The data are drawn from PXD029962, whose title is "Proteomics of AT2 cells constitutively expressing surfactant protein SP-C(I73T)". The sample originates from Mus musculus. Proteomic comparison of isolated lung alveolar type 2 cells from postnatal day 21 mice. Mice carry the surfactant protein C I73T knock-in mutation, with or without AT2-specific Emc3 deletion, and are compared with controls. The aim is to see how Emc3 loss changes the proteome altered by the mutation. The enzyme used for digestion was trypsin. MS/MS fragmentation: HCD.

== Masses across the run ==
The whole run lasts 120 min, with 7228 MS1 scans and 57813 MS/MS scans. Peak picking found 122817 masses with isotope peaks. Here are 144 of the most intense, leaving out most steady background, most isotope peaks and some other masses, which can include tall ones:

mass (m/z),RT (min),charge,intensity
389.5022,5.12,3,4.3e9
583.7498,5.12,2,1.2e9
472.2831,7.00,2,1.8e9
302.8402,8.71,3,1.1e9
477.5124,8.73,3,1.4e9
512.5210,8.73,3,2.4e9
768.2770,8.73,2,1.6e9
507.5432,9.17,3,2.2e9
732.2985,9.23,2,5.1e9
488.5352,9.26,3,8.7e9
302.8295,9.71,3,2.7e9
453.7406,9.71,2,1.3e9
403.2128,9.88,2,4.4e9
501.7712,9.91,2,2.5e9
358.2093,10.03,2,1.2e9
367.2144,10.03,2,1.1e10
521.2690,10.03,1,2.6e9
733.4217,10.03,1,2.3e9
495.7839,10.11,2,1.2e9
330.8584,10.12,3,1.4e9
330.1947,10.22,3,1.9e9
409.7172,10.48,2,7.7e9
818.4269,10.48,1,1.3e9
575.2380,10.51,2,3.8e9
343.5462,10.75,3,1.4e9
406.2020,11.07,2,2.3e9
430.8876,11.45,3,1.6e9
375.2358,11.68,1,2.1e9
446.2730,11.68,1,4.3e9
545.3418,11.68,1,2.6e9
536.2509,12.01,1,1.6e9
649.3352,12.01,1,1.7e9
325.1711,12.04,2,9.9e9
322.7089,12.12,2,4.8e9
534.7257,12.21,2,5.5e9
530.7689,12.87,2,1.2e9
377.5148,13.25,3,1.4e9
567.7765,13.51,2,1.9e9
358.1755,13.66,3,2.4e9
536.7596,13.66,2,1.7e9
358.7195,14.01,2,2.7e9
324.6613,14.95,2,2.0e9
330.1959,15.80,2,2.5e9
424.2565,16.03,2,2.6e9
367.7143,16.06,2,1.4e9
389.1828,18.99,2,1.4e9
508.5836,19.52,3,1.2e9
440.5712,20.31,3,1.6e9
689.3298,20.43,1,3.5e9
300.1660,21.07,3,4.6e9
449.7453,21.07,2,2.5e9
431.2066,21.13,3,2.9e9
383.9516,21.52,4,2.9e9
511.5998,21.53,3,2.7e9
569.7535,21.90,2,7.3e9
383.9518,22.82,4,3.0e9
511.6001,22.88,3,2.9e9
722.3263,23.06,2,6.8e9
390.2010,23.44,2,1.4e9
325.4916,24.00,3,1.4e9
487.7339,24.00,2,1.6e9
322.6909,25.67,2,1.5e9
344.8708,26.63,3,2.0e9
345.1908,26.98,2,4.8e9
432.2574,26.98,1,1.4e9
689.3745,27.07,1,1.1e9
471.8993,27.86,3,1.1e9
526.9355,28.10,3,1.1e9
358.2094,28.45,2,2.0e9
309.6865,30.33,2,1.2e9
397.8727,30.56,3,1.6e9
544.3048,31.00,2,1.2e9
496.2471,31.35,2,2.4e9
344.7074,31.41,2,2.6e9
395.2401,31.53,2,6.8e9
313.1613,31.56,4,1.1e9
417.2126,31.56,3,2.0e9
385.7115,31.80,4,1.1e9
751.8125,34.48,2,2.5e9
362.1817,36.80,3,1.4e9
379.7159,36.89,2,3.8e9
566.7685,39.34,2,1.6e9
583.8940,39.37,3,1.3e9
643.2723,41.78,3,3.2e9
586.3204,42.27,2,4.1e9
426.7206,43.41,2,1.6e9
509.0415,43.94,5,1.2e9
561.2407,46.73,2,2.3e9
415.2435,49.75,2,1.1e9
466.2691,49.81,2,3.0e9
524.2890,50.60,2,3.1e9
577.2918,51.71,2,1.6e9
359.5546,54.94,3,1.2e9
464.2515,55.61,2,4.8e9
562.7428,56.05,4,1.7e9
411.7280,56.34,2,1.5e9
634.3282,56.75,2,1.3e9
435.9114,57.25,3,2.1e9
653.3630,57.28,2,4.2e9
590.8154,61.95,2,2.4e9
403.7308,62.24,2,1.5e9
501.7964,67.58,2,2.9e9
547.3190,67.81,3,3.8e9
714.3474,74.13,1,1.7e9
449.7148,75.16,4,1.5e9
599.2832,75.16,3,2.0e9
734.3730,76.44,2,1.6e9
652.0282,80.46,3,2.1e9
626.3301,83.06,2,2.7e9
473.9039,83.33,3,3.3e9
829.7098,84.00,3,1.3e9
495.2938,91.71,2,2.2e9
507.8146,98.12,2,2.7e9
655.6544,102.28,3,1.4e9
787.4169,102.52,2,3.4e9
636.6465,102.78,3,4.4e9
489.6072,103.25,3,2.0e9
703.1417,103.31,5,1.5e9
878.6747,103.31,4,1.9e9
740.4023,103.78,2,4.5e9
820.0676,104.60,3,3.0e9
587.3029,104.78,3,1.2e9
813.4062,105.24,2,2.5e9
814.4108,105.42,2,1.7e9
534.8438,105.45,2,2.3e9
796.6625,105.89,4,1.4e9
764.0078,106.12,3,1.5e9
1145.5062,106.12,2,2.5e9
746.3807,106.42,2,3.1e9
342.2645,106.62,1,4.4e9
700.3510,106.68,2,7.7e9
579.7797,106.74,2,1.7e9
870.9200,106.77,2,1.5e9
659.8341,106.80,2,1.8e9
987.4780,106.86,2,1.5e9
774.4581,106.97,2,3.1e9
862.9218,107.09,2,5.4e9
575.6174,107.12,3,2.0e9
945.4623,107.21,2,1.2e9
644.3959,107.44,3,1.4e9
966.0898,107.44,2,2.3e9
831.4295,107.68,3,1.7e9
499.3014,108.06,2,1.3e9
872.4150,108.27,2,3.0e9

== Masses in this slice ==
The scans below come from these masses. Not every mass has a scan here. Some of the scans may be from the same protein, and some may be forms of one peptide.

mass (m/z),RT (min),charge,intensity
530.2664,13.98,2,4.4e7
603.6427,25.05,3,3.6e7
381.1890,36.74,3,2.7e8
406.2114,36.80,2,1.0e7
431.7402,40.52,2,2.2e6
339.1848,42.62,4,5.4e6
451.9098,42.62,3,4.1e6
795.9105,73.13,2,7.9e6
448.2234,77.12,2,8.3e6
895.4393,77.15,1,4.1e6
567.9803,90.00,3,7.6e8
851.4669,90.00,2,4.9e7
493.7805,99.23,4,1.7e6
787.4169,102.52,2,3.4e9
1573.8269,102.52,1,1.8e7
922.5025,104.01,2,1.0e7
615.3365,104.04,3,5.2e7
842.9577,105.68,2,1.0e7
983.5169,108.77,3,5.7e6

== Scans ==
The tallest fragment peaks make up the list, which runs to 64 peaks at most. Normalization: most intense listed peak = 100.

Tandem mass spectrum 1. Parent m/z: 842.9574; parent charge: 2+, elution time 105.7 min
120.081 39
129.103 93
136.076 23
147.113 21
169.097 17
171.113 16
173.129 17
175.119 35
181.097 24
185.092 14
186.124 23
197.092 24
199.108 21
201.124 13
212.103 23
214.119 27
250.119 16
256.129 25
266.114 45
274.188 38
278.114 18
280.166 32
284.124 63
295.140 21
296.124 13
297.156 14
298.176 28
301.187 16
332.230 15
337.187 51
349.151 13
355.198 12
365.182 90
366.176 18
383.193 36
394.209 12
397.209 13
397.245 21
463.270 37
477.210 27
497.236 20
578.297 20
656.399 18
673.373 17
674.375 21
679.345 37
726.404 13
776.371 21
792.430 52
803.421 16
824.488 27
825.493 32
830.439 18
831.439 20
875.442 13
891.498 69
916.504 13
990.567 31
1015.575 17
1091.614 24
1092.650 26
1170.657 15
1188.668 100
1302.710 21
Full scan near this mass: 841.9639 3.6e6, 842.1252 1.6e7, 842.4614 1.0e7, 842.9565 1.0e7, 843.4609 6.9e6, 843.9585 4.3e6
Peptide call: VN[Ammonia-loss]SVNPTVVLTDMGKK
Confidence: likely, 65%
Protein: Carbonyl reductase [NADPH] 2 (Cbr2, P08074), if the peptide is right
Interpreted peaks:
129.103  y1-H2O
147.113  y1
169.097  a2
171.113  internal PT-CO
173.129  internal TV-CO
181.097  internal PT-H2O
186.124  internal GK
197.092  b2
199.108  internal PT
201.124  internal TV
212.103  internal NP
214.119  internal VN
256.129  a3
266.114  b3-H2O
280.166  internal PTV-H2O
284.124  b3
298.176  internal PTV
332.230  y3
355.198  a4
365.182  b4-H2O
383.193  b4
397.245  internal PTVV
463.270  y4
497.236  b5
578.297  y5
679.345  y6
792.430  y7
891.498  y8
990.567  y9
1091.614  y10
1170.657  y11-H2O
1188.668  y11
1302.710  y12

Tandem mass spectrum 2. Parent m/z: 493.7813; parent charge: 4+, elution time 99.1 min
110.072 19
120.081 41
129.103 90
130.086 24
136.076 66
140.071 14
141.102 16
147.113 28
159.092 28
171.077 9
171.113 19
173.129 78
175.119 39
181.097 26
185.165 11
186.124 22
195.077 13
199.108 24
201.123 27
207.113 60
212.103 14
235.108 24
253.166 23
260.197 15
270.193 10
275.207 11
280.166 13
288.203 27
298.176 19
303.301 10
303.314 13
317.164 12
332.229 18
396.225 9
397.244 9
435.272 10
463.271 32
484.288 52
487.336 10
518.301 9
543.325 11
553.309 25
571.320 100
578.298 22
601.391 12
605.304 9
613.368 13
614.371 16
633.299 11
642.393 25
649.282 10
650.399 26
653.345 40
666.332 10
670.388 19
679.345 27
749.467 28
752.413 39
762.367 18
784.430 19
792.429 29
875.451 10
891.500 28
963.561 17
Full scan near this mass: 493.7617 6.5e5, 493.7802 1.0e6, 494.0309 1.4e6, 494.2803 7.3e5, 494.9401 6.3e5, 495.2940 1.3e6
Peptide call: IRVN[Deamidated]SVNPTVVLTDMGKK
Confidence: confident, 98%
Protein: Carbonyl reductase [NADPH] 2 (Cbr2, P08074)
Interpreted peaks:
129.103  y1-H2O
130.086  y1-NH3
147.113  y1
253.166  b2-NH3
270.193  b2
275.207  y2
280.166  internal PTV-H2O
298.176  internal PTV
317.164  internal MGK
332.229  y3
397.244  internal PTVV
463.271  y4
484.288  b4
543.325  a5
553.309  b5-H2O
571.320  b5
578.298  y5
642.393  a6
670.388  b6
679.345  y6
784.430  b7
792.429  y7
891.500  y8

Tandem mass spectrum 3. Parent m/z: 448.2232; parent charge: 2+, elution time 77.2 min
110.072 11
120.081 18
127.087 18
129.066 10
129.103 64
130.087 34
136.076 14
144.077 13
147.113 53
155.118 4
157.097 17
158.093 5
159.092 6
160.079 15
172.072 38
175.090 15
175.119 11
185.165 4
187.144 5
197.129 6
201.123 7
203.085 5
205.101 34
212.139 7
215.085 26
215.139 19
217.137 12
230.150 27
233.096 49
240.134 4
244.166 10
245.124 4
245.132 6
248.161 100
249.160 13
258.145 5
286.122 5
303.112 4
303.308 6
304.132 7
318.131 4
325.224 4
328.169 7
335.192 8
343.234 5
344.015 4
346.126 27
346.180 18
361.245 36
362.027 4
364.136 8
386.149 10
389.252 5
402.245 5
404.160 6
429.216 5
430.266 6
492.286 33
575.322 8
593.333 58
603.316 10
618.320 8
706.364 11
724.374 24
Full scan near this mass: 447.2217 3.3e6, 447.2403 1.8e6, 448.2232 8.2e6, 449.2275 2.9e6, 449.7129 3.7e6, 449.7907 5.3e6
Peptide call: [Carbamyl]-GAMTMLTK
Confidence: probable, 90%
Protein: Carbonyl reductase [NADPH] 2 (Cbr2, P08074)
Interpreted peaks:
129.103  y1-H2O
130.087  y1-NH3
144.077  a2
147.113  y1
172.072  b2
175.090  internal AM-CO
187.144  internal LT-CO
197.129  internal LT-H2O
203.085  internal AM
205.101  internal MT-CO
215.085  internal MT-H2O
215.139  internal LT
217.137  internal ML-CO
230.150  y2-H2O
233.096  internal MT
245.132  internal ML
248.161  y2
286.122  internal AMT-H2O
303.112  b3
304.132  internal AMT
328.169  internal TML-H2O
343.234  y3-H2O
346.126  internal MTM-H2O
346.180  internal TML
361.245  y3
364.136  internal MTM
386.149  b4-H2O
404.160  b4
492.286  y4
575.322  y5-H2O
593.333  y5
706.364  y6-H2O
724.374  y6

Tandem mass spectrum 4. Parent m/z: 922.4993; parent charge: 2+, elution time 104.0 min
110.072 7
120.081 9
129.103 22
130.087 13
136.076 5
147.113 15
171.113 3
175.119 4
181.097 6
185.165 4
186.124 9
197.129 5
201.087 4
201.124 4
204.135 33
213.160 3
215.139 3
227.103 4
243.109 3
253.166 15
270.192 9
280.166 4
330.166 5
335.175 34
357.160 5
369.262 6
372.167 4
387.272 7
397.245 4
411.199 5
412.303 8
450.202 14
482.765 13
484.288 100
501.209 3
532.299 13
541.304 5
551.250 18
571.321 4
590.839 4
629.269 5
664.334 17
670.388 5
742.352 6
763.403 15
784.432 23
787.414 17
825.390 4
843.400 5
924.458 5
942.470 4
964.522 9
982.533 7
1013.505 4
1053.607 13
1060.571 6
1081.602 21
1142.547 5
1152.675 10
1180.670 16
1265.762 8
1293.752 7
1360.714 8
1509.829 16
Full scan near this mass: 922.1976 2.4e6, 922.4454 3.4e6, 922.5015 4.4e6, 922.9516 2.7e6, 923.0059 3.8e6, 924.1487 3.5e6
Relative to scan 2, the neutral mass is about 128.11 Da lighter. Shared peaks include scan 2's b2, b4, b5, b6, b7 and y1. Shifted by that mass: scan 2's y8 to 763.403 (y7 here).
Peptide call: IRVN[Deamidated]SVNPTVVLTDMGK
Confidence: confident, 99%
Protein: Carbonyl reductase [NADPH] 2 (Cbr2, P08074)
Interpreted peaks:
129.103  y1-H2O
130.087  y1-NH3
147.113  y1
185.165  internal VL-CO
186.124  y2-H2O
197.129  internal LT-H2O
201.124  internal TV
204.135  y2
213.160  internal VL
215.139  internal LT
253.166  b2-NH3
270.192  b2
330.166  internal LTD
335.175  y3
369.262  b3
397.245  internal PTVV
450.202  y4
482.765  b9-H2O++
484.288  b4
532.299  b10-H2O++
541.304  b10++
551.250  y5
571.321  b5
590.839  b11++
664.334  y6
670.388  b6
763.403  y7
784.432  b7
964.522  b9-H2O
982.533  b9
1053.607  a10
1060.571  y10
1081.602  b10
1152.675  a11
1180.670  b11
1265.762  a12
1293.752  b12
1360.714  y13
1509.829  b14

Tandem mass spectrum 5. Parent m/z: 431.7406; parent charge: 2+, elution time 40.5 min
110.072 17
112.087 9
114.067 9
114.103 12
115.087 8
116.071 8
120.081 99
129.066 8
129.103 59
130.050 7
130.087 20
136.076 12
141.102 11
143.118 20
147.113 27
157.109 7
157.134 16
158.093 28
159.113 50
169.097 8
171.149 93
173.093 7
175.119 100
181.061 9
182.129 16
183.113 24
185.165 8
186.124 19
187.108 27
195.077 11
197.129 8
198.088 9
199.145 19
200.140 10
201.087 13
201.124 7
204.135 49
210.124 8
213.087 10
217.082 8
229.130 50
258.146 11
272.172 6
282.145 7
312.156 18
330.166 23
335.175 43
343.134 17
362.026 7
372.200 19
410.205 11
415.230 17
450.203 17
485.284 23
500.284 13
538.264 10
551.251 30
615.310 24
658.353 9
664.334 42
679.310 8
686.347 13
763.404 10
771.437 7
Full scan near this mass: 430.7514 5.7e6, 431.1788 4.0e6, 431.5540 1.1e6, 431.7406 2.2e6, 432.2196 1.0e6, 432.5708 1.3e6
Against scan 4, this peptide measures about 981.52 Da lighter. The peaks in common include that scan's y1, y2, y3, y4, y5, y6 and y7.
Peptide call: VVLTDMGK
Confidence: confident, 99%
Protein: Carbonyl reductase [NADPH] 2 (Cbr2, P08074)
Interpreted peaks:
129.103  y1-H2O
130.087  y1-NH3
147.113  y1
171.149  a2
186.124  y2-H2O
187.108  y2-NH3
199.145  b2
204.135  y2
312.156  internal LTD-H2O
330.166  internal LTD
335.175  y3
450.203  y4
551.251  y5
664.334  y6
763.404  y7

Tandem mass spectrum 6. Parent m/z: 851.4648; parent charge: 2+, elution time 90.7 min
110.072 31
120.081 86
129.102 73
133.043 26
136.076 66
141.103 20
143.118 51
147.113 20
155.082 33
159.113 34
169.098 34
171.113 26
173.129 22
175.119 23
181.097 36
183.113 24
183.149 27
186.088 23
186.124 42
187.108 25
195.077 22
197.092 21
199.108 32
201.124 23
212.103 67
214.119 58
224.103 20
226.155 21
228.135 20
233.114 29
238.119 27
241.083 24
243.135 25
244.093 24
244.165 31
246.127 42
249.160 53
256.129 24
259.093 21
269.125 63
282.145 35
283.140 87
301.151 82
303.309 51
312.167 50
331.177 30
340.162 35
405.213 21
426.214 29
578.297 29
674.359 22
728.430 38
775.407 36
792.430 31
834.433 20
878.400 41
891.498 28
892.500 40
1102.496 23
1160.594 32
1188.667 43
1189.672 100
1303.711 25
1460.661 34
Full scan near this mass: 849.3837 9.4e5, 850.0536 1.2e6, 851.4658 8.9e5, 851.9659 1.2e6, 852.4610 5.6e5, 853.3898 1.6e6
Compared with scan 2, the neutral mass is about 270.18 Da lighter. The peaks in common include that scan's y1, y5, y7 and y8.
Peptide call: VNSVNPTVVLTDMGKK
Confidence: probable, 90%
Protein: Carbonyl reductase [NADPH] 2 (Cbr2, P08074)
Interpreted peaks:
129.102  y1-H2O
147.113  y1
186.124  a2
197.092  b2-NH3
214.119  b2
283.140  b3-H2O
301.151  b3
578.297  y5
775.407  y7-NH3
792.430  y7
891.498  y8
1188.667  y11

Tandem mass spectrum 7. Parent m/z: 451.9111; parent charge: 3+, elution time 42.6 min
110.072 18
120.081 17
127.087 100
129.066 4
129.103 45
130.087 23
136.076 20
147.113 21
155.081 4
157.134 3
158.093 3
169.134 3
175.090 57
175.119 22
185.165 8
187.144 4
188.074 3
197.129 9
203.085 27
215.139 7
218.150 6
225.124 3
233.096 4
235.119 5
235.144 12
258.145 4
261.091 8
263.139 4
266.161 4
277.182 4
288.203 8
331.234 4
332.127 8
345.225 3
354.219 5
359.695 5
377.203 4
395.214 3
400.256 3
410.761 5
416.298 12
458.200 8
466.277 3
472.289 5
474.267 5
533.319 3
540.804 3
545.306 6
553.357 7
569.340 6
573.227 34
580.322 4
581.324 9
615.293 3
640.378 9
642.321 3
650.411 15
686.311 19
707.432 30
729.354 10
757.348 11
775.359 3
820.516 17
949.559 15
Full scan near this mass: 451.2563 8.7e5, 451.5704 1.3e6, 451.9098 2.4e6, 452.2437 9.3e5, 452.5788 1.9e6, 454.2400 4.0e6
Peptide call: AMAMELGPHKIR
Confidence: confident, 99%
Protein: Carbonyl reductase [NADPH] 2 (Cbr2, P08074)
Interpreted peaks:
110.072  immonium H
158.093  y1-NH3
175.090  a2
175.119  y1
203.085  b2
277.182  y4++
288.203  y2
332.127  internal AME
354.219  y6++
410.761  y7++
416.298  y3
466.277  y8-H2O++
540.804  y9++
553.357  y4
650.411  y5
707.432  y6
820.516  y7
949.559  y8

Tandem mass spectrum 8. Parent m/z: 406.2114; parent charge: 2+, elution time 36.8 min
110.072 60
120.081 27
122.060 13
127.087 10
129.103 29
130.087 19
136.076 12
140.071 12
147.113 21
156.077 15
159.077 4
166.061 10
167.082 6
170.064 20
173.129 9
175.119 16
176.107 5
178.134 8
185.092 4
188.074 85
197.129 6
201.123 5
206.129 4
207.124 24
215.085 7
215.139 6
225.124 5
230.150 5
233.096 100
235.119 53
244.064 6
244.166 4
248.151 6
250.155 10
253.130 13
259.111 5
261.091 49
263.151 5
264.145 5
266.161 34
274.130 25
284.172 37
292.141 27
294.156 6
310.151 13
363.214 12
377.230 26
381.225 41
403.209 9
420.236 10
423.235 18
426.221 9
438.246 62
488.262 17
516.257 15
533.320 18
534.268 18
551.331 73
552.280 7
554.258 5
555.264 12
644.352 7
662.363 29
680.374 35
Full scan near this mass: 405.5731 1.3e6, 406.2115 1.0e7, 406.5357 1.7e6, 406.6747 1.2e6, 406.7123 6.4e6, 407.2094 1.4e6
Peptide call: MELGPHK
Confidence: confident, 99%
Protein: Carbonyl reductase [NADPH] 2 (Cbr2, P08074)
Interpreted peaks:
110.072  immonium H
129.103  y1-H2O
130.087  y1-NH3
147.113  y1
207.124  internal PH-CO
233.096  a2
235.119  internal PH
261.091  b2
266.161  y2-H2O
284.172  y2
292.141  internal GPH
363.214  y3-H2O
381.225  y3
420.236  y4-H2O
438.246  y4
551.331  y5
662.363  y6-H2O
680.374  y6

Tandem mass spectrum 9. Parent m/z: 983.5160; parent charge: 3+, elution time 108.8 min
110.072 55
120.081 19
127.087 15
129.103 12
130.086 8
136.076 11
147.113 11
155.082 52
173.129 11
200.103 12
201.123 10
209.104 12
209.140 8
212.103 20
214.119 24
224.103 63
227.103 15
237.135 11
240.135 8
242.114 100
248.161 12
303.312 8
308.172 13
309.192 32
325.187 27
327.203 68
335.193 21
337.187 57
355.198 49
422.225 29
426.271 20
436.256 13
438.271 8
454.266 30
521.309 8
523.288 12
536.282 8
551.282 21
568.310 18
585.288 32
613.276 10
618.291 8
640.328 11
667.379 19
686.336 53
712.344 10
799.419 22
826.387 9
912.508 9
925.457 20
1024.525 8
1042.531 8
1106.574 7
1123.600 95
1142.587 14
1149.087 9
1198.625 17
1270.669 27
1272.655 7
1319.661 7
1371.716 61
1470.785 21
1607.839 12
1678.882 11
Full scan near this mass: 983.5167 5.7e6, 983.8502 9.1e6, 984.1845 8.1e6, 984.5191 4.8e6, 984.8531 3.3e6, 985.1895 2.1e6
Peptide call: [Carbamyl]-GVPGSIVNVSSMVAHVTFPNLITYSSTK
Confidence: likely, 80%
Protein: Carbonyl reductase [NADPH] 2 (Cbr2, P08074), if the peptide is right
Interpreted peaks:
110.072  immonium H
120.081  immonium F
129.103  y1-H2O
130.086  y1-NH3
136.076  immonium Y
147.113  y1
200.103  b2
224.103  internal PGS-H2O
242.114  internal PGS
248.161  y2
308.172  internal VAH
325.187  internal PNL
327.203  internal IVN
335.193  y3
355.198  internal PGSI
422.225  y4
426.271  internal IVNV
438.271  internal PNLI
454.266  internal PGSIV
536.282  b6-H2O
568.310  internal PGSIVN
585.288  y5
686.336  y6
799.419  y7
912.508  y8
1106.574  y10-NH3
1123.600  y10
1371.716  y12
1470.785  y13
1607.839  y14

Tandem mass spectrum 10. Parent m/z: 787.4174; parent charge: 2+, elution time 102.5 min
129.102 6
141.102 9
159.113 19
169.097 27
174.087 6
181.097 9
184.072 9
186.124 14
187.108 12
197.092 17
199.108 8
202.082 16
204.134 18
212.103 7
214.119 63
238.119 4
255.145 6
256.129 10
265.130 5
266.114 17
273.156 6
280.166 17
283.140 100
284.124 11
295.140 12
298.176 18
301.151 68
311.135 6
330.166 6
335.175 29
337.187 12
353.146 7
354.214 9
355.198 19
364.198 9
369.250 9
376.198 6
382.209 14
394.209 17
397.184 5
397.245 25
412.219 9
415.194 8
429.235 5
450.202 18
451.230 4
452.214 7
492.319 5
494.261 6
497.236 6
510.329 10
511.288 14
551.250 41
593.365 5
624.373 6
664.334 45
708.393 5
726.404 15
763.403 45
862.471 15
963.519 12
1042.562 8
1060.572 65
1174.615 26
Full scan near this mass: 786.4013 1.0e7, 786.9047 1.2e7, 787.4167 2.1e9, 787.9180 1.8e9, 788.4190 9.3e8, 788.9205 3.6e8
Compared with scan 6, this peptide measures about 128.09 Da lighter. Shared peaks include scan 6's b2 and b3. Moved by the same mass: scan 6's y5 to 450.202 (y4 here), y7 to 664.334 (y6 here), y8 to 763.403 (y7 here), y11 to 1060.572 (y10 here).
Peptide call: VNSVNPTVVLTDMGK
Confidence: confident, 99%
Protein: Carbonyl reductase [NADPH] 2 (Cbr2, P08074)
Interpreted peaks:
129.102  y1-H2O
174.087  internal NS-CO
181.097  internal PT-H2O
184.072  internal NS-H2O
186.124  a2
187.108  y2-NH3
197.092  b2-NH3
199.108  internal PT
202.082  internal NS
204.134  y2
212.103  internal NP
214.119  b2
273.156  a3
280.166  internal PTV-H2O
283.140  b3-H2O
284.124  b3-NH3
298.176  internal PTV
301.151  b3
330.166  internal LTD
335.175  y3
382.209  y7++
397.245  internal PTVV
412.219  internal VNPT
415.194  internal NSVN
429.235  internal VLTD
450.202  y4
497.236  b5-NH3
510.329  internal PTVVL
551.250  y5
664.334  y6
763.403  y7
862.471  y8
963.519  y9
1042.562  y10-H2O
1060.572  y10
1174.615  y11

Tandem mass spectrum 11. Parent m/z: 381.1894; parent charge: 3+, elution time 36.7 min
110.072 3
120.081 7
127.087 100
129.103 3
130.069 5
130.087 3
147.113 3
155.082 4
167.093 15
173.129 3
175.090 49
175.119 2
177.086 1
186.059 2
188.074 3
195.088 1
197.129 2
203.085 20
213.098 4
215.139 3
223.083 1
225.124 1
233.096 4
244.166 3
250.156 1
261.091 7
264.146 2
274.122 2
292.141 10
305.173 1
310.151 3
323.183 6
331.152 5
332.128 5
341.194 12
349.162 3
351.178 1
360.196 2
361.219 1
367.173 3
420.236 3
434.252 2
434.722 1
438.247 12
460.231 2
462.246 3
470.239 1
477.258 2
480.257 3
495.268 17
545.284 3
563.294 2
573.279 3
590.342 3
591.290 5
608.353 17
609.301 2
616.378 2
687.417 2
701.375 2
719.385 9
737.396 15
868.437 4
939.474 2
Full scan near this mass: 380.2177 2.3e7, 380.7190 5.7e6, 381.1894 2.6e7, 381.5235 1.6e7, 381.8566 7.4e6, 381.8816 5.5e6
Compared with scan 7, this peptide measures about 212.17 Da lighter. Shared peaks include scan 7's b2. Shifted by that mass: scan 7's y4 to 341.194 (y2 here), y5 to 438.247 (y3 here), y6 to 495.268 (y4 here), y7 to 608.353 (y5 here), y8 to 737.396 (y6 here).
Peptide call: AMAMELGPH[Carbamidomethyl]K
Confidence: probable, 90%
Protein: Carbonyl reductase [NADPH] 2 (Cbr2, P08074)
Interpreted peaks:
110.072  immonium H
127.087  internal GP-CO
129.103  y1-H2O
130.087  y1-NH3
147.113  y1
155.082  internal GP
175.090  a2
203.085  b2
233.096  internal ME-CO
261.091  internal ME
264.146  internal PH[Carbamidomethyl]-CO
274.122  b3
292.141  internal PH[Carbamidomethyl]
323.183  y2-H2O
332.128  internal AME
341.194  y2
349.162  internal GPH[Carbamidomethyl]
360.196  y6-H2O++
420.236  y3-H2O
434.722  y7++
438.247  y3
462.246  internal LGPH[Carbamidomethyl]
470.239  y8++
477.258  y4-H2O
495.268  y4
608.353  y5
719.385  y6-H2O
737.396  y6
868.437  y7
939.474  y8

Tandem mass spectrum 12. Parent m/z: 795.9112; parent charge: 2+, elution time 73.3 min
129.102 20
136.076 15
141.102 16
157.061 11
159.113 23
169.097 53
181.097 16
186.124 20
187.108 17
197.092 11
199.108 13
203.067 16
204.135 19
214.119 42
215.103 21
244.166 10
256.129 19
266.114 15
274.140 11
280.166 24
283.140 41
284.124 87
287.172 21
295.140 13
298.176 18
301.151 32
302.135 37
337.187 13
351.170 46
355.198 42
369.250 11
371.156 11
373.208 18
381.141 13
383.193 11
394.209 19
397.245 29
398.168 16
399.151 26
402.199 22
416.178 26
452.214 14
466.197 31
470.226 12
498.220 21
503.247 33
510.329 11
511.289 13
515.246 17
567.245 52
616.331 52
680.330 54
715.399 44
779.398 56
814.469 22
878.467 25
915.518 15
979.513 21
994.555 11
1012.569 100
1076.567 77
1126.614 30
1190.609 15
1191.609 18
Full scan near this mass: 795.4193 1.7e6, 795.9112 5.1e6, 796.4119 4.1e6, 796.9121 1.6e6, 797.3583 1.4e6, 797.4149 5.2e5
Peptide call: VNSVN[Deamidated]PTVVLTDM[Oxidation]GK
Confidence: possible, 40%
Alternatives: VN[Deamidated]SVNPTVVLTDM[Oxidation]GK, unlikely, 10%
The doubt is over which residue is modified.
Protein: Carbonyl reductase [NADPH] 2 (Cbr2, P08074), if the peptide is right
Interpreted peaks for the leading candidate:
129.102  y1-H2O
181.097  internal PT-H2O
186.124  a2
187.108  y2-NH3
197.092  b2-NH3
199.108  internal PT
204.135  y2
214.119  b2
215.103  internal VN[Deamidated]
280.166  internal PTV-H2O
283.140  b3-H2O
284.124  b3-NH3
287.172  y3-CH4SO
298.176  internal PTV
301.151  b3
302.135  internal SVN[Deamidated]
351.170  y3
383.193  b4-NH3
397.245  internal PTVV
402.199  y4-CH4SO
416.178  internal NSVN[Deamidated]
466.197  y4
498.220  b5-NH3
503.247  y5-CH4SO
510.329  internal PTVVL
515.246  b5
567.245  y5
616.331  y6-CH4SO
680.330  y6
715.399  y7-CH4SO
779.398  y7
814.469  y8-CH4SO
878.467  y8
915.518  y9-CH4SO
979.513  y9
1012.569  y10-CH4SO
1076.567  y10

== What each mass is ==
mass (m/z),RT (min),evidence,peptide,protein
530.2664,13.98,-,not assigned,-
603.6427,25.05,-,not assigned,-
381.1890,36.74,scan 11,AMAMELGPH[Carbamidomethyl]K,Cbr2
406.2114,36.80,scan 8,MELGPHK,Cbr2
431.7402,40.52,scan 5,VVLTDMGK,Cbr2
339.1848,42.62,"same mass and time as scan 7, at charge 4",AMAMELGPHKIR,Cbr2
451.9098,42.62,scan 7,AMAMELGPHKIR,Cbr2
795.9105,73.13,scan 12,VNSVN[Deamidated]PTVVLTDM[Oxidation]GK (only a guess),"Cbr2, if the peptide is right"
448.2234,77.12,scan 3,[Carbamyl]-GAMTMLTK,Cbr2
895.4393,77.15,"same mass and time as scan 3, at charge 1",[Carbamyl]-GAMTMLTK,Cbr2
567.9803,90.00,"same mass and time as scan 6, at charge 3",VNSVNPTVVLTDMGKK,Cbr2
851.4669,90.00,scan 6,VNSVNPTVVLTDMGKK,Cbr2
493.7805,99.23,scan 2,IRVN[Deamidated]SVNPTVVLTDMGKK,Cbr2
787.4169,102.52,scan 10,VNSVNPTVVLTDMGK,Cbr2
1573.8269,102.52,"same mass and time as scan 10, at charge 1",VNSVNPTVVLTDMGK,Cbr2
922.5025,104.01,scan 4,IRVN[Deamidated]SVNPTVVLTDMGK,Cbr2
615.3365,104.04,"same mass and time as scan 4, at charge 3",IRVN[Deamidated]SVNPTVVLTDMGK,Cbr2
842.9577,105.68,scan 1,VN[Ammonia-loss]SVNPTVVLTDMGKK (uncertain),"Cbr2, if the peptide is right"
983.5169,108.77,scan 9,[Carbamyl]-GVPGSIVNVSSMVAHVTFPNLITYSSTK (uncertain),"Cbr2, if the peptide is right"

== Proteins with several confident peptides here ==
- Scans 2, 3, 4, 5, 6, 7, 8, 10 and 11: 9 peptides of Carbonyl reductase [NADPH] 2 (Cbr2, P08074). These scans cover residues 154-189 of its 244 residues. Scans 1, 9 and 12 may belong here too.